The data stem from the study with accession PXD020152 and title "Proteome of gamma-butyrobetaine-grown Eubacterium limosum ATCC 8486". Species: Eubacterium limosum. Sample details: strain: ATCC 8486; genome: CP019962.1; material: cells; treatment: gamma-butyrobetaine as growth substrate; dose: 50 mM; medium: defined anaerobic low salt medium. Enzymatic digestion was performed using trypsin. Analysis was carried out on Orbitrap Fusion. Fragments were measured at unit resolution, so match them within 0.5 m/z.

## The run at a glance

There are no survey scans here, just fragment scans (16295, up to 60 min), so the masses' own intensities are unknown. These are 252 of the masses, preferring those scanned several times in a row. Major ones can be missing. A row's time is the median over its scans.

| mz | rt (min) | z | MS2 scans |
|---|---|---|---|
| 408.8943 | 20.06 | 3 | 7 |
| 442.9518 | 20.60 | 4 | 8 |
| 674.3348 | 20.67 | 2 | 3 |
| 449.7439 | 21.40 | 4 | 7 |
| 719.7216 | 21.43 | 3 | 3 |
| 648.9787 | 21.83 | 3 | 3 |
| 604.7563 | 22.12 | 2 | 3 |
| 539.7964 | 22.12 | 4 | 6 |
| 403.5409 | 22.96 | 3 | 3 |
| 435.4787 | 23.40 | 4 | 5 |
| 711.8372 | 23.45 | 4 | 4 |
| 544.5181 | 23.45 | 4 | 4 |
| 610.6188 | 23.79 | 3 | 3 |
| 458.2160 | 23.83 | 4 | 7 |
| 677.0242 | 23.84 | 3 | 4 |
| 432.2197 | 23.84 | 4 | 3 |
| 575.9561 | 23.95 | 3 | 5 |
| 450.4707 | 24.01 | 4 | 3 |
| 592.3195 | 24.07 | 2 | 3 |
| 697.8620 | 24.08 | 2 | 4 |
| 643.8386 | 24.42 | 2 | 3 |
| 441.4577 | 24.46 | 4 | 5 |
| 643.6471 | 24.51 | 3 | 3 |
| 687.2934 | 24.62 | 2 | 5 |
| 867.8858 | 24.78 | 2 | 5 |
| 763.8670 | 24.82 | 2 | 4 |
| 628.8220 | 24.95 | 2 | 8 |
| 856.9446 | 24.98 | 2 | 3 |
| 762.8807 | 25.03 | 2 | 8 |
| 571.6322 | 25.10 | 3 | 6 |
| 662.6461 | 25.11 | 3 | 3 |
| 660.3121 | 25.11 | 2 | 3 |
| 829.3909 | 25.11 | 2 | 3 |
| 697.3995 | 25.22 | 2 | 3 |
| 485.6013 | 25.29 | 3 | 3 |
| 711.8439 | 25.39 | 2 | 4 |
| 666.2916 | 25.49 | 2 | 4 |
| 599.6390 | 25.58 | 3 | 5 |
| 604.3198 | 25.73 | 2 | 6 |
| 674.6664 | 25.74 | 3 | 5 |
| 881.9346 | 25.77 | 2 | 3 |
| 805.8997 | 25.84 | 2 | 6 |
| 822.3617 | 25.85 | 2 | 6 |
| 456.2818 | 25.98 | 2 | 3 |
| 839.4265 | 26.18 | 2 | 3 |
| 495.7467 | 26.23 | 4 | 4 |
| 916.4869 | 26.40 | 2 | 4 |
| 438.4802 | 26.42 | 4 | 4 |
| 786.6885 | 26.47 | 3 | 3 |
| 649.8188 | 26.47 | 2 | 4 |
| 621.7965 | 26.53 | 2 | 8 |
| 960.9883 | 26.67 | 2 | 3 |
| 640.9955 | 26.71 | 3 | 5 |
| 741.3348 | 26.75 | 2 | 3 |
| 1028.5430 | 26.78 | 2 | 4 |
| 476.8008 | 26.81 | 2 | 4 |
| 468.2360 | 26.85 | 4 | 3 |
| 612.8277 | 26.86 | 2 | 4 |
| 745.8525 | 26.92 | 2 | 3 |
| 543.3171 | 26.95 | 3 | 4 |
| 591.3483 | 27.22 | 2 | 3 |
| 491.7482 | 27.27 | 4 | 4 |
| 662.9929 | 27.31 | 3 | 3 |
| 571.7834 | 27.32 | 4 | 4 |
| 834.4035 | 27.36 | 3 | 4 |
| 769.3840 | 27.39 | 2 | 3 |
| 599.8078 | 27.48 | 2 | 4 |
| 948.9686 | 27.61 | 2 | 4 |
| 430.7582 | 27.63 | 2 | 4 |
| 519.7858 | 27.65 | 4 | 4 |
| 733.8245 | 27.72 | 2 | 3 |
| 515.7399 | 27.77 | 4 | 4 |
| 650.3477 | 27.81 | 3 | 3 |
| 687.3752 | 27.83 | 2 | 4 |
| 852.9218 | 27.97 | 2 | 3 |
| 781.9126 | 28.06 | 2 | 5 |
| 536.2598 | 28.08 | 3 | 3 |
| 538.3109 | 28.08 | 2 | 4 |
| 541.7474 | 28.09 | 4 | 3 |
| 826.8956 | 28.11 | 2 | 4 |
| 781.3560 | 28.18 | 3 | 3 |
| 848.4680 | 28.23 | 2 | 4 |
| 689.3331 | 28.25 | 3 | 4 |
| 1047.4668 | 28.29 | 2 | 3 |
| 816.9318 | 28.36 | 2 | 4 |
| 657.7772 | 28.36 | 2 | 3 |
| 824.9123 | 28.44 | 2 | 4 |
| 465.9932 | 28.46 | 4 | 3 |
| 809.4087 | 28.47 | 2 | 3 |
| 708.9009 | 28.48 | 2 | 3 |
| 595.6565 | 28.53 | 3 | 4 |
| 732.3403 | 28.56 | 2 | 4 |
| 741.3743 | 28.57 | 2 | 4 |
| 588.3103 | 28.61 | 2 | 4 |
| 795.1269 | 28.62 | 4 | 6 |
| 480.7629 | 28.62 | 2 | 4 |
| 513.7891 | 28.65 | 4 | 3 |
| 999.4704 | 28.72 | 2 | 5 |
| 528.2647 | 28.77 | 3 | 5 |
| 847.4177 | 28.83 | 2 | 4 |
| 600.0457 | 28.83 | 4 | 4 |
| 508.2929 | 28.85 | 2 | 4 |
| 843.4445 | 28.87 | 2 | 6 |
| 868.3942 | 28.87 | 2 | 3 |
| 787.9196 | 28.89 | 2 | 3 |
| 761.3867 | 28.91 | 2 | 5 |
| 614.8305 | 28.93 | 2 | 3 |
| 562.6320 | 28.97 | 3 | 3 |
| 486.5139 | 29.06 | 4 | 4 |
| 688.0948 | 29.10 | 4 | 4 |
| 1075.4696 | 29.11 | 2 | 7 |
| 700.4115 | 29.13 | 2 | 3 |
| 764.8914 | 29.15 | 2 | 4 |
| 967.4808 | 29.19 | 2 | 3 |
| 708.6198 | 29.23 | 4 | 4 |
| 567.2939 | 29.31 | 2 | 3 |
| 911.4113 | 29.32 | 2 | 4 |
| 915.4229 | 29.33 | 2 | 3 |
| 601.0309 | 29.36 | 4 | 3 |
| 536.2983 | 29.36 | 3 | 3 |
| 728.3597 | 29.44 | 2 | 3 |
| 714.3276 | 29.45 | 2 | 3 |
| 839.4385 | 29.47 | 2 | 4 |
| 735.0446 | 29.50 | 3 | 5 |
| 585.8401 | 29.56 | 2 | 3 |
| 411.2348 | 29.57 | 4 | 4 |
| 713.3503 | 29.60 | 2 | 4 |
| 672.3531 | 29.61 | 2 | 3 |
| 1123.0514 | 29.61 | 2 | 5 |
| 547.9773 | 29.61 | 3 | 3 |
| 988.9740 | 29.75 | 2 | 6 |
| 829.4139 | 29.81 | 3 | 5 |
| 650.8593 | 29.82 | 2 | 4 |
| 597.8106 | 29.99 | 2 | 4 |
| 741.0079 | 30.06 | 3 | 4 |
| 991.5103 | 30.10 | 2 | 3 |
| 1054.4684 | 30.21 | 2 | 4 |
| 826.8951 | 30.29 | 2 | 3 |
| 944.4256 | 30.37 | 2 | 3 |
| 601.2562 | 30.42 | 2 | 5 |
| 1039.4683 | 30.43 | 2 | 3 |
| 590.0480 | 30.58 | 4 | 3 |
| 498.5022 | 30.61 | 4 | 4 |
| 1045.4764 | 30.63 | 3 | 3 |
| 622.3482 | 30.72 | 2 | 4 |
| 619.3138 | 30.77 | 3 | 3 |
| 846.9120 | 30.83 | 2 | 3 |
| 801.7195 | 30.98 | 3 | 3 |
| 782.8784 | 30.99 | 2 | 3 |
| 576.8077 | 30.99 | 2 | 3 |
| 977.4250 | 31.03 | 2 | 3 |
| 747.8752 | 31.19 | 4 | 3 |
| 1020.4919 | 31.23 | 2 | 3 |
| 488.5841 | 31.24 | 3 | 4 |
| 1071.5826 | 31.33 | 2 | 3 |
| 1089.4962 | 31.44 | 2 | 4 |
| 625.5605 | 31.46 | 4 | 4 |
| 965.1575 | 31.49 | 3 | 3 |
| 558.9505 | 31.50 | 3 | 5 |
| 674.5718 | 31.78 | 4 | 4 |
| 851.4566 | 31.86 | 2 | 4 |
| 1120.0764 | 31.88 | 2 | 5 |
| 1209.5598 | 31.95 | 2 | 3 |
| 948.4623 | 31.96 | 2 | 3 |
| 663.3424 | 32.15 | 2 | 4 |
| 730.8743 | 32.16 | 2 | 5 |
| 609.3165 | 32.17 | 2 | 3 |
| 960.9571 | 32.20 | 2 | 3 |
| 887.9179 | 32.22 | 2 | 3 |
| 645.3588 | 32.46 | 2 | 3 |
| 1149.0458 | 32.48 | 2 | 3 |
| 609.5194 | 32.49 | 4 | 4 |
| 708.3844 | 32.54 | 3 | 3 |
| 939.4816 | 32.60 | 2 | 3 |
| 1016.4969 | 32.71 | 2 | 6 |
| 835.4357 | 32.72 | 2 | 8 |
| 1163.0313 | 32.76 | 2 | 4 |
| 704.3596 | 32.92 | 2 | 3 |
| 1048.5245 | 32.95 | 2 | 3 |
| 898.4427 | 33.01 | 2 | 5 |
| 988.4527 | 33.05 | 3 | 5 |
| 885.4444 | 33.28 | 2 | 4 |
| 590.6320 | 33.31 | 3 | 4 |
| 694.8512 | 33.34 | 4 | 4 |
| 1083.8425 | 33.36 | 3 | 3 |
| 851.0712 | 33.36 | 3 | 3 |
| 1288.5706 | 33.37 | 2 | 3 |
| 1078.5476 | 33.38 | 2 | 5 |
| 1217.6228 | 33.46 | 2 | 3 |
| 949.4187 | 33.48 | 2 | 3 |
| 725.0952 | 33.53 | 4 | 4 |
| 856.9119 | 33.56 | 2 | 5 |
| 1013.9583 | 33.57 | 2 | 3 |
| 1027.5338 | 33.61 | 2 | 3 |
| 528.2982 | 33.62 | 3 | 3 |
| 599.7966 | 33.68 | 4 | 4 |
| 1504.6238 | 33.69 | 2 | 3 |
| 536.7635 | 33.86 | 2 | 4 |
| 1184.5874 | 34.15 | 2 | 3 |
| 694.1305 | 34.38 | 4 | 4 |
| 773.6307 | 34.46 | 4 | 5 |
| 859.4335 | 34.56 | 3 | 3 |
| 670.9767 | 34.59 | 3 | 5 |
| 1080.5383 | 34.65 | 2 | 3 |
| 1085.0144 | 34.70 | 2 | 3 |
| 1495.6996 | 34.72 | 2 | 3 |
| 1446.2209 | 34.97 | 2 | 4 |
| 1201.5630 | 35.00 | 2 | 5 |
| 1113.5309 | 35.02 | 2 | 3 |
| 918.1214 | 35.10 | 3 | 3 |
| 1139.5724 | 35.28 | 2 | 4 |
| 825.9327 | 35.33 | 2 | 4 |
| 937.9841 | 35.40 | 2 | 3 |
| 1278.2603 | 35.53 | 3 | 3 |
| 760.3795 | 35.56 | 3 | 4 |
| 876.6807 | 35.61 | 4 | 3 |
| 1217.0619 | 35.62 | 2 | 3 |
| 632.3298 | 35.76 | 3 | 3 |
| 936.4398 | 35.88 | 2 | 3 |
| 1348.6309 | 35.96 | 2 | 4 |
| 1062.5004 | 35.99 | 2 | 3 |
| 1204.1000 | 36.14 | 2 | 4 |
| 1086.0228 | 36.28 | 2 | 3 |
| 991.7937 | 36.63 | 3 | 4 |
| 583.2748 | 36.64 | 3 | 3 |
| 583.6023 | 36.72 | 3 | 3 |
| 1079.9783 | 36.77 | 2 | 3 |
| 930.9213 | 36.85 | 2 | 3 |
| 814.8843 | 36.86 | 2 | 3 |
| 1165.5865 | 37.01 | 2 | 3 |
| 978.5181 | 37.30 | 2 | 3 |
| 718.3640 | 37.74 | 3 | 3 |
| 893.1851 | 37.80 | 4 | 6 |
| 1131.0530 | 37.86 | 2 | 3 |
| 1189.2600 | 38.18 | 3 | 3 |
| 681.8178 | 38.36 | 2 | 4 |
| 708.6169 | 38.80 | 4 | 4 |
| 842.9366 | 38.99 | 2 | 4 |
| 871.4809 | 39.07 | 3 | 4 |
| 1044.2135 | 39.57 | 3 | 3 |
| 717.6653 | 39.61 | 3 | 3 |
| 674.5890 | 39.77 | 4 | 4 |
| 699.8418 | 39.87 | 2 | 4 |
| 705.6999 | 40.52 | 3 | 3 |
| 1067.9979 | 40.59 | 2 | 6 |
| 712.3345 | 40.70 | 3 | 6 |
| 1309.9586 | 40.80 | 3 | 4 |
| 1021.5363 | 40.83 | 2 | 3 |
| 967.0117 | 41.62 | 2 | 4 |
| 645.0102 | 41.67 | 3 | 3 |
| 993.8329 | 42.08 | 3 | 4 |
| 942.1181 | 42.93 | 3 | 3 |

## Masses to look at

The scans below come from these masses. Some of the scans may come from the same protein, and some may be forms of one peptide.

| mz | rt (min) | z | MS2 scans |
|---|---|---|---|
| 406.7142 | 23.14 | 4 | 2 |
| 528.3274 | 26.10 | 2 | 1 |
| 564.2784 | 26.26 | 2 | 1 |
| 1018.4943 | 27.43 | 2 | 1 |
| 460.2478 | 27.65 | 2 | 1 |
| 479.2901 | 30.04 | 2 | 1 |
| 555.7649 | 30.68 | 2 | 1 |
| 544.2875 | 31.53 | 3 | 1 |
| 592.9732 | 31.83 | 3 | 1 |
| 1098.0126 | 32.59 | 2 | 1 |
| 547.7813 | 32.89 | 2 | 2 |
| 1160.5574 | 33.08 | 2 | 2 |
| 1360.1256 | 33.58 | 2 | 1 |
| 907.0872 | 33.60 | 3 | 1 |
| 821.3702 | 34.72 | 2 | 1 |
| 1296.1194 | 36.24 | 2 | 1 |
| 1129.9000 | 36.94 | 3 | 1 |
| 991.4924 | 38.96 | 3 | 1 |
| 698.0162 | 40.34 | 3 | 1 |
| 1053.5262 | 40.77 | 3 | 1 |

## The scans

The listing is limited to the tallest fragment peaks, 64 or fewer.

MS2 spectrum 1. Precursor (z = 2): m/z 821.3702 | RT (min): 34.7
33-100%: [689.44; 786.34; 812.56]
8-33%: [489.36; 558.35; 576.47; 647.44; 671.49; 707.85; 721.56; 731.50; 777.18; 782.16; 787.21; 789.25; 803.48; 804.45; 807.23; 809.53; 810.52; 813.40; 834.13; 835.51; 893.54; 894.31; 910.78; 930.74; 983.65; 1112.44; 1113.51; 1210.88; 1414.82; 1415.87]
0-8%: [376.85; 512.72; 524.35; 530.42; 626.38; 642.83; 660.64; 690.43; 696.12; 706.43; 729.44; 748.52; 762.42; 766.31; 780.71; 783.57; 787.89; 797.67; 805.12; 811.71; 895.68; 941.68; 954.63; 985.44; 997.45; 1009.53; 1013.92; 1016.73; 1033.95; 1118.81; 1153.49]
Peak labels:
y4 524.35
b5 530.42
y5 671.49
p-H2O^2 812.56
y6 834.13
y7 997.45
y8 1112.44
y8 M+1 1113.51
Call: LDTSIDYYFFDDK [0.99]

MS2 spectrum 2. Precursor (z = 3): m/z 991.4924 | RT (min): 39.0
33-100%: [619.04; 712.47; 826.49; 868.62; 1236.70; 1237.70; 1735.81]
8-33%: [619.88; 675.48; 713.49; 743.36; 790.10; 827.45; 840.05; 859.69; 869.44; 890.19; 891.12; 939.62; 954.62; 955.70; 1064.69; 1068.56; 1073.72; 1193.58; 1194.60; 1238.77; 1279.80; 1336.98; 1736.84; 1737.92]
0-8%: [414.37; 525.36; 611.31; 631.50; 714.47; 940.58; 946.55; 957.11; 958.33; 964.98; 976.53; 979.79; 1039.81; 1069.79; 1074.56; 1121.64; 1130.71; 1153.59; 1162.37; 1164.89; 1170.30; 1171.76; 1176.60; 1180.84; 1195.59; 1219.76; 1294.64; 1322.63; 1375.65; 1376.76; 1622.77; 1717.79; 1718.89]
Peak labels:
b3 414.37
y12^2 619.04
y13^2 675.48
y7 712.47
y7 M+1 713.49
y15^2 790.10
y8 826.49
y8 M+1 827.45
b15-H2O^2 859.69
b15^2 868.62
y17^2 890.19
y9 939.62
y9 M+1 940.58
y18^2 954.62
b8-NH3 976.53
y20^2 1039.81
b19-H2O^2 or b9 1064.69
y10 1068.56
b19^2 1073.72
b20^2 1130.71
y22^2 1164.89
b21-H2O^2 1170.30
b10-NH3 1176.60
b10 1193.58
b10 M+1 1194.60
y12-NH3 1219.76
y12 1236.70
y12 M+1 1237.70
y24^2 1279.80
b11 1294.64
b12-H2O 1375.65
b14 1622.77
b15-H2O 1717.79
b15-NH3 1718.89
b15 1735.81
b15 M+1 1736.84
Call: NWITESYVAETVDNIPAELNPNPLGSK picked at isotope +1 [0.70] / NWITESYVAETVDNIPAELN[+0.9840]PNPLGSK [0.10] / none of these [0.20]
A deamidated peptide is hard to tell from a heavier isotope of the unmodified one.

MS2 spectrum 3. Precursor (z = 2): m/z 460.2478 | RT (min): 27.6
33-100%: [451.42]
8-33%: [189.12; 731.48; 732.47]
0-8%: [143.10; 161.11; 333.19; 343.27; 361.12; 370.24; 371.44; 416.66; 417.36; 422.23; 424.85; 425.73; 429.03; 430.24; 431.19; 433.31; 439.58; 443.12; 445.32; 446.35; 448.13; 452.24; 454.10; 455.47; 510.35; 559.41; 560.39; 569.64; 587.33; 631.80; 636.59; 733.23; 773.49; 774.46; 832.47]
Peak labels:
a2 161.11
b2 189.12
y2 333.19
y3 446.35
p-H2O^2 451.42
y4 559.41
y6 731.48
y6 M+1 732.47
Call: STGDILWK [0.99]

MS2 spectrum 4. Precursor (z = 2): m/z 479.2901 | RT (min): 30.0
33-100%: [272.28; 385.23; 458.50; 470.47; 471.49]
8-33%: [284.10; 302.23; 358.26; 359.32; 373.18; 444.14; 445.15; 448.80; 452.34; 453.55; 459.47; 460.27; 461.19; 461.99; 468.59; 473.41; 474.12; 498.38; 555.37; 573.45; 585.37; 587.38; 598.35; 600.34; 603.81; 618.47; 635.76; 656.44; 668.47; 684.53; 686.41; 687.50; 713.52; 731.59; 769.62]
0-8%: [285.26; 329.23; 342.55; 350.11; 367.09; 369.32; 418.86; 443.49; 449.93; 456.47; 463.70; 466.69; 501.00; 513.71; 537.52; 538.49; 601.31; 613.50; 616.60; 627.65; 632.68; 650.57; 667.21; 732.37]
Peak labels:
y2 272.28
b3 302.23
b4 373.18
y3 385.23
p-H2O^2 470.47
y4 498.38
b6-H2O 555.37
b6 573.45
y5 585.37
y6 656.44
b7-H2O 668.47
b7 686.41
y7 769.62
Call: STIASLIPR [0.99]

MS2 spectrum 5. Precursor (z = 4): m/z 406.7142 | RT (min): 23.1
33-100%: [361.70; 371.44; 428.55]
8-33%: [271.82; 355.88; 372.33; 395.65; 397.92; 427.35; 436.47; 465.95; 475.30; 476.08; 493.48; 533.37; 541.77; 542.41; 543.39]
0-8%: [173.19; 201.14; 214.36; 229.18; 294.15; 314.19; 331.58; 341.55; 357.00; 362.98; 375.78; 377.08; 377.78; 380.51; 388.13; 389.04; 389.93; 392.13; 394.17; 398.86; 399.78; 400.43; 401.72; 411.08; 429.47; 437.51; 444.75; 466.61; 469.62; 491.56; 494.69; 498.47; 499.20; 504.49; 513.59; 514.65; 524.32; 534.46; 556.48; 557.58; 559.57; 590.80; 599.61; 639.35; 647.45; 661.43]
Peak labels:
b2 201.14
b5^2 271.82
b3 314.19
y9^3 361.70
b4 427.35
y7^2 436.47
y12^3 475.30
y8^2 or b13^3 493.48
y9^2 541.77
b5 542.41
b5 M+1 543.39
b6 639.35
Call: ISLLDPNETNHDKK [0.99]

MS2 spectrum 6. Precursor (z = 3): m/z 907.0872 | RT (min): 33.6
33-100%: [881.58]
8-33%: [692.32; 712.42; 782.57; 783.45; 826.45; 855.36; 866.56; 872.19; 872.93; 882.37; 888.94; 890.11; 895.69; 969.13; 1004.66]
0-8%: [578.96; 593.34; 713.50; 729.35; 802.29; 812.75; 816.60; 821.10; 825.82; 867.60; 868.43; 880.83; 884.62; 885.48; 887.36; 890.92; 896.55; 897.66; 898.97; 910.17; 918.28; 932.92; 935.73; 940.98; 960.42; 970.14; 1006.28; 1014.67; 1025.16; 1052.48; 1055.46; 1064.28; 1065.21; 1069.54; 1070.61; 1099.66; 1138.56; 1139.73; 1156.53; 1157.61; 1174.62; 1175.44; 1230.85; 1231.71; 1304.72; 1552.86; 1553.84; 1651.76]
Peak labels:
y5 593.34
y6 692.32
b6 712.42
b6 M+1 713.50
y13^2 782.57
y14^2 825.82
y7 855.36
b8-H2O 866.56
b8-H2O M+1 867.60
y15^2 890.11
b17^2 932.92
y17^2 969.13
y18^2 1004.66
b10 1069.54
b11-H2O 1138.56
b11-H2O M+1 1139.73
y10 1174.62
Call: QLPEMLATGQSPYEGDFYVTDTEK [0.90]

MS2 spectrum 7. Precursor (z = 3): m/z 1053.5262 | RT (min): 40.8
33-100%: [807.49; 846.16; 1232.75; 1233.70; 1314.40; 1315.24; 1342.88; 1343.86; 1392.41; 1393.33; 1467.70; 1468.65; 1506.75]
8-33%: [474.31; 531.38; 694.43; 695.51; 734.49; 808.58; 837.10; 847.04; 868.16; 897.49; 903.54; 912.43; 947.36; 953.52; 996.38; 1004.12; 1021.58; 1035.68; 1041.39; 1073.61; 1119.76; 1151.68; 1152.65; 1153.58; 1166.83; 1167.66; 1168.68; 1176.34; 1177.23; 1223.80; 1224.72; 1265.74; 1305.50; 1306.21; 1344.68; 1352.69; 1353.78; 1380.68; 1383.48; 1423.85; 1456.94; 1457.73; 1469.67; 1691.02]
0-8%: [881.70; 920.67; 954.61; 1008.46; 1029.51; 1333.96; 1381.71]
Peak labels: nothing assigned
Call: none found

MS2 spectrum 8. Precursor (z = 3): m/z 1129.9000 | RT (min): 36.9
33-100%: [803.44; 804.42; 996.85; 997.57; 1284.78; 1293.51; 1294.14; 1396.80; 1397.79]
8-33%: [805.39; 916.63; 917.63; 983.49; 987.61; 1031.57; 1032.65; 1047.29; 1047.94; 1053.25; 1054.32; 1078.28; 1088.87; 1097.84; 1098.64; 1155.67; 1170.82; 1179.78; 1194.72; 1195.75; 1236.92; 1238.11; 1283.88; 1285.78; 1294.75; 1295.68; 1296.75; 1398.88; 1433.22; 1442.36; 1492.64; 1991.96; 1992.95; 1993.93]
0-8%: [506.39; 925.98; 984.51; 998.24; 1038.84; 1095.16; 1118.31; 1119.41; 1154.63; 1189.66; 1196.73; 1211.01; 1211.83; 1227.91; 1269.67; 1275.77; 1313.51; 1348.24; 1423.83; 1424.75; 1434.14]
Peak labels:
y4 506.39
y7 803.44
y7 M+1 804.42
y8 916.63
b17^2 925.98
b18^2 983.49
y18-H2O^2 987.61
y18^2 996.85
y9 1031.57
y9 M+1 1032.65
b20^2 1047.29
y19^2 1053.25
b21-H2O^2 1088.87
b21^2 1097.84
b11 1154.63
y10 1194.72
y10 M+1 1195.75
b23^2 1236.92
b24^2 1293.51
y11 1295.68
y11 M+1 1296.75
b13 1396.80
b13 M+1 1397.79
y13 1423.83
y13 M+1 1424.75
b28^2 1492.64
y18 1991.96
y18 M+1 1992.95
Call: IVHISVN[+0.9840]GYAVEIPLNEDGATYDIPSLTTER [0.65] / none of these [0.35]

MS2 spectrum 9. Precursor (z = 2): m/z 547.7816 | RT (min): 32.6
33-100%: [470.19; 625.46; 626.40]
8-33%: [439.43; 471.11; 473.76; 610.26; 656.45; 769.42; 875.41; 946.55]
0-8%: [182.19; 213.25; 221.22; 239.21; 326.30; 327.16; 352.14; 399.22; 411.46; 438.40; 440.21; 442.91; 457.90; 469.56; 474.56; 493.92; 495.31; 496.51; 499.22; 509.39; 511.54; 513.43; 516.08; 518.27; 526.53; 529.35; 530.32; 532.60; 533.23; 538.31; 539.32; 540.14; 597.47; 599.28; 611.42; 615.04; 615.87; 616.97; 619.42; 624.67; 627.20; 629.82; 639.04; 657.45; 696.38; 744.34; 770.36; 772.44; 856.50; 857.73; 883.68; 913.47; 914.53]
Peak labels:
y1 182.19
b2 213.25
y2 239.21
b3 326.30
y3 399.22
a4 411.46
b4 439.43
y4 470.19
y4 M+1 471.11
a6 597.47
y5 599.28
b6 625.46
b6 M+1 626.40
y6 656.45
y6 M+1 657.45
b7 696.38
y7 769.42
y7 M+1 770.36
b8 856.50
b9 913.47
b9 M+1 914.53
Call: VILIGEAC[+57.0215]GY [0.99]

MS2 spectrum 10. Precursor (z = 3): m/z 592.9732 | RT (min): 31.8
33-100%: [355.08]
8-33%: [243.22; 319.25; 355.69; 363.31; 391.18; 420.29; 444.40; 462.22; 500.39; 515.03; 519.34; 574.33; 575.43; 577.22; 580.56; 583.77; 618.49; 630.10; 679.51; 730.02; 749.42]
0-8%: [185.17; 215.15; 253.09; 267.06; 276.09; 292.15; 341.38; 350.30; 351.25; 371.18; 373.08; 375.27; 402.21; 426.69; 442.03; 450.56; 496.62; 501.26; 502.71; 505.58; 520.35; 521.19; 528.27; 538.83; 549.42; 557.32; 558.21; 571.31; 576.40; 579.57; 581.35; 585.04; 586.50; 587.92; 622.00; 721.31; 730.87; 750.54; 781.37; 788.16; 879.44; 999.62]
Peak labels:
y3 319.25
y7^2 375.27
y4 420.29
b4 444.40
b9^2 515.03
y5 519.34
y5 M+1 520.35
b10^2 580.56
y6 618.49
b11^2 630.10
b12^2 679.51
b13^2 730.02
y7 749.42
y7 M+1 750.54
Call: KIDSNEVLEMVVTN[+0.9840]GK [0.90]

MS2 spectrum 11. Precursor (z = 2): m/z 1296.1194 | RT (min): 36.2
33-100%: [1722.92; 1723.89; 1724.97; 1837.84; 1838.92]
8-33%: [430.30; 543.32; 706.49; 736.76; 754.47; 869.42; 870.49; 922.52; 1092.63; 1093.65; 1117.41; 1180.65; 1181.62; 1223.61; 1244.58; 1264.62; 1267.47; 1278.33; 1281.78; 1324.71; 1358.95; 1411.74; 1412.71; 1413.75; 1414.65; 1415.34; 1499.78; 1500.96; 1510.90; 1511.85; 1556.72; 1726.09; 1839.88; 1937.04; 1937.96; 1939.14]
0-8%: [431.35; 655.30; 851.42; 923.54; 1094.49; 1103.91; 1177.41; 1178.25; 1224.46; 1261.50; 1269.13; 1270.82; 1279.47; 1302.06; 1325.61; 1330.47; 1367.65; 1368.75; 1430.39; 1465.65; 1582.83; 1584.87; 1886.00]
Peak labels:
y4 430.30
y4 M+1 431.35
y5 543.32
b5 655.30
y6 706.49
b6 754.47
b7-H2O 851.42
b7 869.42
b7 M+1 870.49
y8 922.52
y10 1092.63
y10 M+1 1093.65
b10 1180.65
b10 M+1 1181.62
y11 1223.61
y11 M+1 1224.46
y12 1324.71
y12 M+1 1325.61
b12 1368.75
y13 1411.74
y13 M+1 1412.71
b13 1499.78
y14 1510.90
y14 M+1 1511.85
b14 1556.72
y16 1722.92
y16 M+1 1723.89
y17 1837.84
y17 M+1 1838.92
b17 1886.00
y18 1937.04
Call: YSYQIVDPDVSTMGLTDYLPGTR [0.99]

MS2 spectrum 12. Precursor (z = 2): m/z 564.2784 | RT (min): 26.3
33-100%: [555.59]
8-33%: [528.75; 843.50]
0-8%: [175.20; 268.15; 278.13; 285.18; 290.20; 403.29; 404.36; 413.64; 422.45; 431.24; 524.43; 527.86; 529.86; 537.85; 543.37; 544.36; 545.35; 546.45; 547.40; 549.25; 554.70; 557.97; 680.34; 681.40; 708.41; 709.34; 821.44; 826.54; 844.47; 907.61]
Peak labels:
y1 175.20
b3-NH3 268.15
b3 285.18
y2 290.20
y3 403.29
y3 M+1 404.36
y6^2 422.45
b4-NH3 431.24
b5-NH3 545.35
p-H2O^2 555.59
y5 680.34
y5 M+1 681.40
b6-NH3 708.41
b6-NH3 M+1 709.34
y6 843.50
y6 M+1 844.47
Call: QGVYNYIDR [0.99]

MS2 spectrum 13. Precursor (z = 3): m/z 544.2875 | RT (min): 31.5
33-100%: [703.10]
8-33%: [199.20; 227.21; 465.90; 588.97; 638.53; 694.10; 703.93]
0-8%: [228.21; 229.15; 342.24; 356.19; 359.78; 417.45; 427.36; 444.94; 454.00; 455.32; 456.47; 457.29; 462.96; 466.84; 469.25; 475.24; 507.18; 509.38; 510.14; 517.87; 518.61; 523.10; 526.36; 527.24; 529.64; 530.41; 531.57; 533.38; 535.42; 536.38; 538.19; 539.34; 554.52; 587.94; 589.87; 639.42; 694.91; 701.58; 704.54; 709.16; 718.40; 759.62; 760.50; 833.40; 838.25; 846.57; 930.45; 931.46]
Peak labels:
a2 199.20
b2 227.21
b3 356.19
y7^2 417.45
b4 455.32
b4 M+1 456.47
y8^2 465.90
y9-H2O^2 530.41
y9^2 539.34
b5 554.52
y10^2 588.97
y11^2 638.53
y12-H2O^2 694.10
y12^2 703.10
y13^2 759.62
y7 833.40
y8 930.45
y8 M+1 931.46
Call: LLEVVFPN[+0.9840]GEHTFK [0.98]

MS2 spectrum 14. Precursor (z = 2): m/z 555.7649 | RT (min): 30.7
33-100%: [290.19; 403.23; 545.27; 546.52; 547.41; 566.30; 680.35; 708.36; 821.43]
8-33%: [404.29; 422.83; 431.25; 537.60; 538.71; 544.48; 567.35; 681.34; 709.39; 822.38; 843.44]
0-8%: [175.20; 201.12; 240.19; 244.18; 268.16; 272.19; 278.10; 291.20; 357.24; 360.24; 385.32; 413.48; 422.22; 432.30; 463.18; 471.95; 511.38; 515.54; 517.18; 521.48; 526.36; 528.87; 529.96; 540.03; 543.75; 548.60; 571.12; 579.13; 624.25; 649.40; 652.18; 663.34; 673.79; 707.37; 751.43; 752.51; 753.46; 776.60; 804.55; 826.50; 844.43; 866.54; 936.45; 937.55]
Relative to scan 12, this peptide measures about 17.03 Da lighter. Recurring here: scan 12's y1, y2, y3, y5, y6 and y6^2. Shifted by that mass: that scan's b3 to 268.16.
Peak labels:
y1 175.20
a3 240.19
b3 268.16
y2-H2O 272.19
y2 290.19
y3 403.23
y3 M+1 404.29
y6^2 422.22
b4 431.25
b4 M+1 432.30
b5 545.27
y4 566.30
y4 M+1 567.35
y5-NH3 663.34
y5 680.35
y5 M+1 681.34
b6 708.36
b6 M+1 709.39
b7 821.43
b7 M+1 822.38
y6-NH3 826.50
y6 843.44
y6 M+1 844.43
b8 936.45
b8 M+1 937.55
Call: [-17.0265]-QGVYNYIDR [0.99]

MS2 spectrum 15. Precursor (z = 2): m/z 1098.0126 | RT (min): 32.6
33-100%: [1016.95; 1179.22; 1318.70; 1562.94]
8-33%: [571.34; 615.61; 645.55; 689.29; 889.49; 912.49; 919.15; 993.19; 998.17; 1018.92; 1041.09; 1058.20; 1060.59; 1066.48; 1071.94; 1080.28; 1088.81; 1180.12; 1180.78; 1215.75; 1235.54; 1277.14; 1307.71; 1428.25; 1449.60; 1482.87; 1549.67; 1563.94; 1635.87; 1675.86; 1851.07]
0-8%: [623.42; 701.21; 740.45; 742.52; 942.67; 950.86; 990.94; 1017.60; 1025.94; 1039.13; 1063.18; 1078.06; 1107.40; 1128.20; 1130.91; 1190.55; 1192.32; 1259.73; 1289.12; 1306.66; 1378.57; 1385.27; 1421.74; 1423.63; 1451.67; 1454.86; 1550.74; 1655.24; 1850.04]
Peak labels:
y6 689.29
y8 889.49
y9-H2O 942.67
y10 1017.60
b9 1107.40
b11 1235.54
b12 1306.66
y13 1318.70
y14 1449.60
y15 1562.94
y15 M+1 1563.94
b15 1635.87
y16 1675.86
Call: ENEFILMN[+0.9840]DAGASIEVNEAK [0.95]

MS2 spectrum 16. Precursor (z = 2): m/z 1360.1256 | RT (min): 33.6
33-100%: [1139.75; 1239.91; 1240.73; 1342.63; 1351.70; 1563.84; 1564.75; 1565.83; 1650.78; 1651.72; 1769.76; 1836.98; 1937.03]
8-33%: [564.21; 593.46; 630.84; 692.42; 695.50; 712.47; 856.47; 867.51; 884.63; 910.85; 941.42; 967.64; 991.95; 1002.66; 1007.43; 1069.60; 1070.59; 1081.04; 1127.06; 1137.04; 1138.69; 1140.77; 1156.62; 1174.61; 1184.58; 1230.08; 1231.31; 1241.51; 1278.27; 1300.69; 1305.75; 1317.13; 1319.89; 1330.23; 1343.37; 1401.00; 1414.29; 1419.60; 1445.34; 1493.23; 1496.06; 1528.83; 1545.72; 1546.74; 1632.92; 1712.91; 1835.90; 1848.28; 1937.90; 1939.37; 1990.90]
Same neutral mass as scan 6, at another charge and at about the same time. The peaks in common include scan 6's b6, b10, y5, y6 and y10.
Peak labels:
y5 593.46
y6 692.42
b6-NH3 695.50
b6 712.47
a8 856.47
b8-NH3 867.51
b8 884.63
b9 941.42
y8 1002.66
b10 1069.60
b10 M+1 1070.59
b11-H2O 1138.69
b11 1156.62
y10 1174.61
y22^2 1239.91
b14-NH3 1528.83
b14 or y13-H2O 1545.72
y13 1563.84
y14 1650.78
y14 M+1 1651.72
y16 1835.90
y17 1937.03
y17 M+1 1937.90
y18-NH3 1990.90
Call: QLPEMLATGQSPYEGDFYVTDTEK [0.90]

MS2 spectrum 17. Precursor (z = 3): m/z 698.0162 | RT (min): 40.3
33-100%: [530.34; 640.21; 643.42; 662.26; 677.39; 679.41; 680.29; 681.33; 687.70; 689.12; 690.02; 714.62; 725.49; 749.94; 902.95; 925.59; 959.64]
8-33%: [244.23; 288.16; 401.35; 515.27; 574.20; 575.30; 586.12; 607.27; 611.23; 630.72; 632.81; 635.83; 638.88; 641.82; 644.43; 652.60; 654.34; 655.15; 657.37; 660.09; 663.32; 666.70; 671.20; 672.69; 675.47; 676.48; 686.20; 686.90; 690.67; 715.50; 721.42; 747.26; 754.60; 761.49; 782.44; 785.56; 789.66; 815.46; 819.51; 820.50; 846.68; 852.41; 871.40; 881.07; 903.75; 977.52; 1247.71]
Peak labels:
b2 244.23
y2 288.16
y3 401.35
b5 515.27
y4 530.34
y11^2 640.21
y5 643.42
y5 M+1 644.43
b11^2 654.34
b12^2 690.02
y6 714.62
y6 M+1 715.50
b13^2 725.49
y7 785.56
y13^2 789.66
b15^2 846.68
b16^2 902.95
b17^2 959.64
b8 977.52
Call: DQAEAWLYDTNAALELIR [0.99]

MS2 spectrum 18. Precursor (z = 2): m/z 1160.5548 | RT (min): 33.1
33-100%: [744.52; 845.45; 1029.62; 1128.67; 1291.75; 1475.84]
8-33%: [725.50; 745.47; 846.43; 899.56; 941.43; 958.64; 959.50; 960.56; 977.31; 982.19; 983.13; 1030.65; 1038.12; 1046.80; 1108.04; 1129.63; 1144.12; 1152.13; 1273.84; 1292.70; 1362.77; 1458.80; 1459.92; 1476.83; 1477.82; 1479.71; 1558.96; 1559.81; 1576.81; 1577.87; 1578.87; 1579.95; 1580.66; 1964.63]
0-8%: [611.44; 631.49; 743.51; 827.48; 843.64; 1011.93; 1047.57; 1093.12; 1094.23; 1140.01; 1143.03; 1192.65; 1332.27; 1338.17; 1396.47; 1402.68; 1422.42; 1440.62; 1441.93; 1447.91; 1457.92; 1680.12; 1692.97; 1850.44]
Peak labels:
b7-NH3 725.50
y7 744.52
y7 M+1 745.47
y8-H2O 827.48
b8 843.64
y8 845.45
y8 M+1 846.43
y9 958.64
y9 M+1 959.50
y10 1029.62
y10 M+1 1030.65
y19^2 1046.80
y11 1128.67
y11 M+1 1129.63
b10 1192.65
y12 1291.75
y12 M+1 1292.70
b12 1362.77
a13 1447.91
b13-H2O 1457.92
b13-NH3 1458.80
b13-NH3 M+1 1459.92
b13 1475.84
b13 M+1 1476.83
y13 1477.82
b14 1576.81
y14 1578.87
y14 M+1 1579.95
Call: LDQN[+0.9840]GNVTWYVALTPEQADGK [0.80] / LDQNGN[+0.9840]VTWYVALTPEQADGK [0.15] / LDQ[+0.9840]NGNVTWYVALTPEQADGK [0.05]
Too few site-determining ions to place the modification firmly.

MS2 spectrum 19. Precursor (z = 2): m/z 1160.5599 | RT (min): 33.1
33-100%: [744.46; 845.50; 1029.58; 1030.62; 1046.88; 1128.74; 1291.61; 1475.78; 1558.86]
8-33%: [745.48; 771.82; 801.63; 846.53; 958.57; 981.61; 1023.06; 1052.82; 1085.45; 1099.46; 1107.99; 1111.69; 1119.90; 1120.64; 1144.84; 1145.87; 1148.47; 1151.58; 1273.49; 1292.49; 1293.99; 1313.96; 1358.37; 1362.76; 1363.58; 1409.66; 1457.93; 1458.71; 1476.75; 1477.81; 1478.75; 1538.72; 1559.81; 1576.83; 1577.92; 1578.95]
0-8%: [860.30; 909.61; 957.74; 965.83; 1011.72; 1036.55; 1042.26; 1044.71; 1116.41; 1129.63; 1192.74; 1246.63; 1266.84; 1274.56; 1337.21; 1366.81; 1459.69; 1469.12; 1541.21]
Peak labels:
y7 744.46
y7 M+1 745.48
y8 845.50
y8 M+1 846.53
y9 958.57
y10 or b9 1029.58
y19^2 1046.88
y11-NH3 1111.69
y11 1128.74
y11 M+1 1129.63
p-H2O^2 1151.58
b10 1192.74
y12 or b11 1291.61
b12 1362.76
b12 M+1 1363.58
b13-NH3 1458.71
b13-NH3 M+1 1459.69
b13 1475.78
b13 M+1 1476.75
y13 1477.81
y13 M+1 1478.75
b14-H2O 1558.86
b14 1576.83
b14 M+1 1577.92
y14 1578.95
Call: LDQN[+0.9840]GNVTWYVALTPEQADGK [0.65] / LDQNGN[+0.9840]VTWYVALTPEQADGK [0.15] / none of these [0.20]
Too few site-determining ions to place the modification firmly.

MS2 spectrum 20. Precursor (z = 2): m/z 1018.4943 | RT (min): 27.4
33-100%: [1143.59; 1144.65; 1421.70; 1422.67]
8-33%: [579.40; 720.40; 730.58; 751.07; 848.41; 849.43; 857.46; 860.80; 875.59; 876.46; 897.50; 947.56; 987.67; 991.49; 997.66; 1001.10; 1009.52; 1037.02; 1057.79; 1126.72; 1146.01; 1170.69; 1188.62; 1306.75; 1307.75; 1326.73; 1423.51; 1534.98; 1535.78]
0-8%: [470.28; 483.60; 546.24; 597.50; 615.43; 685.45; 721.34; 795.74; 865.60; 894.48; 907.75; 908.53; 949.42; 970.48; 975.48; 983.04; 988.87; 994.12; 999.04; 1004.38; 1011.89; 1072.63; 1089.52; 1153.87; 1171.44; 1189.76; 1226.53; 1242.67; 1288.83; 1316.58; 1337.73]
Peak labels:
b6-H2O 597.50
b6 615.43
y6 720.40
y6 M+1 721.34
b7 730.58
y7 848.41
y7 M+1 849.43
a8 865.60
b8-H2O 875.59
b8-NH3 876.46
y16^2 897.50
y8 947.56
p-H2O^2 1009.52
b10-NH3 1072.63
b10 1089.52
y10-NH3 1126.72
y10 1143.59
y10 M+1 1144.65
b11-H2O 1170.69
b11 1188.62
b11 M+1 1189.76
y11 1306.75
y11 M+1 1307.75
y12 1421.70
y12 M+1 1422.67
y13 1534.98
Call: IEGTTIDYPVVQTDNNEK [0.90]

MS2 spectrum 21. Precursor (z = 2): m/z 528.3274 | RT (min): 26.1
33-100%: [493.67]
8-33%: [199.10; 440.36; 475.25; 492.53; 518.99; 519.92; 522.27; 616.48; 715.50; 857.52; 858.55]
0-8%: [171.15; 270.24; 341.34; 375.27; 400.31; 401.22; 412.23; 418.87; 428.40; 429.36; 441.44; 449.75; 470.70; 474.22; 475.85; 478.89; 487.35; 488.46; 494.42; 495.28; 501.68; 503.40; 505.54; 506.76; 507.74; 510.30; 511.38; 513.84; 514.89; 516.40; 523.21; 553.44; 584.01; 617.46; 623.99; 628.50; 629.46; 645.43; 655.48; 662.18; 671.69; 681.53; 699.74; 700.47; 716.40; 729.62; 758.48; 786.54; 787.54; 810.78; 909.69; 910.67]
Peak labels:
a2 171.15
b2 199.10
b3 270.24
b4 341.34
y3 375.27
b5 440.36
b5 M+1 441.44
y4 503.40
b6 553.44
y5 616.48
y5 M+1 617.46
b7 681.53
y6 715.50
y6 M+1 716.40
y7 786.54
y8 857.52
y8 M+1 858.55
b9 909.69
b9 M+1 910.67
Call: VVAAVIQEVK [0.99]

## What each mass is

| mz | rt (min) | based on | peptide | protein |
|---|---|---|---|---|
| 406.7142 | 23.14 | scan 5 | ISLLDPNETNHDKK | Aryl-sulfate sulfotransferase (A0AAC9QRS9) |
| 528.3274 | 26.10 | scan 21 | VVAAVIQEVK | Aryl-sulfate sulfotransferase (A0AAC9QRS9) |
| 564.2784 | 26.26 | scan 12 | QGVYNYIDR | Lactate utilization protein (A0AAC9QRI2) |
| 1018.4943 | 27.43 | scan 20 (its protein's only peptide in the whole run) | IEGTTIDYPVVQTDNNEK | srtB (rests on one peptide) |
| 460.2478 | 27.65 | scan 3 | STGDILWK | Aryl-sulfate sulfotransferase (A0AAC9QRS9) |
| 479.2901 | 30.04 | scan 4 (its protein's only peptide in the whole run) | STIASLIPR | ABC transporter ATP-binding protein (A0AAC9QT82) (rests on one peptide) |
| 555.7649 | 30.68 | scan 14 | [-17.0265]-QGVYNYIDR | Lactate utilization protein (A0AAC9QRI2) |
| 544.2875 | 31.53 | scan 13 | LLEVVFPN[+0.9840]GEHTFK | Aryl-sulfate sulfotransferase (A0AAC9QRS9) |
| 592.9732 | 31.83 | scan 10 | KIDSNEVLEMVVTN[+0.9840]GK | Aryl-sulfate sulfotransferase (A0AAC9QRS9) |
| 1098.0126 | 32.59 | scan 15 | ENEFILMN[+0.9840]DAGASIEVNEAK | Aryl-sulfate sulfotransferase (A0AAC9QRS9) |
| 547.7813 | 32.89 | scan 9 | VILIGEAC[+57.0215]GY | Lactate utilization protein (A0AAC9QRI2) |
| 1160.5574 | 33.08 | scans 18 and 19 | LDQN[+0.9840]GNVTWYVALTPEQADGK (site uncertain) | Aryl-sulfate sulfotransferase (A0AAC9QRS9) |
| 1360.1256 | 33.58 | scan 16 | QLPEMLATGQSPYEGDFYVTDTEK | Aryl-sulfate sulfotransferase (A0AAC9QRS9) |
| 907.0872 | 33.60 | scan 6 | QLPEMLATGQSPYEGDFYVTDTEK | Aryl-sulfate sulfotransferase (A0AAC9QRS9) |
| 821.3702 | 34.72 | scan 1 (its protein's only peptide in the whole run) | LDTSIDYYFFDDK | PAS domain S-box protein (A0ABT5UVD4) (rests on one peptide) |
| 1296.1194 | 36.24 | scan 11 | YSYQIVDPDVSTMGLTDYLPGTR | Aryl-sulfate sulfotransferase (A0AAC9QRS9) |
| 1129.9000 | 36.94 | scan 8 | IVHISVN[+0.9840]GYAVEIPLNEDGATYDIPSLTTER (uncertain) | Aryl-sulfate sulfotransferase (A0AAC9QRS9), if the peptide is right |
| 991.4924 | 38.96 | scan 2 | NWITESYVAETVDNIPAELNPNPLGSK picked at isotope +1 (uncertain) | Aryl-sulfate sulfotransferase (A0AAC9QRS9) |
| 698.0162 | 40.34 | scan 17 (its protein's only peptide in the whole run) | DQAEAWLYDTNAALELIR | Abasic site processing protein (A0AAC9W3M0) (rests on one peptide) |
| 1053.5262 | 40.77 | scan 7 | unlabelled | - |

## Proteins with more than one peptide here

- Scans 2, 3, 5, 6, 10, 11, 13, 15, 16, 18 and 21: 10 peptides of Aryl-sulfate sulfotransferase (B2M23_02440, A0AAC9QRS9). These scans cover residues 71-90, 103-118, 131-154, 160-180, 197-219, 236-249, 267-303, 370-377 and 487-500 of its 509 residues. Scans 8 and 19 may belong here too.
- Scans 9, 12 and 14: 2 peptides of Lactate utilization protein (B2M23_00975, A0AAC9QRI2). These scans cover residues 68-76 and 202-211 of its 211 residues.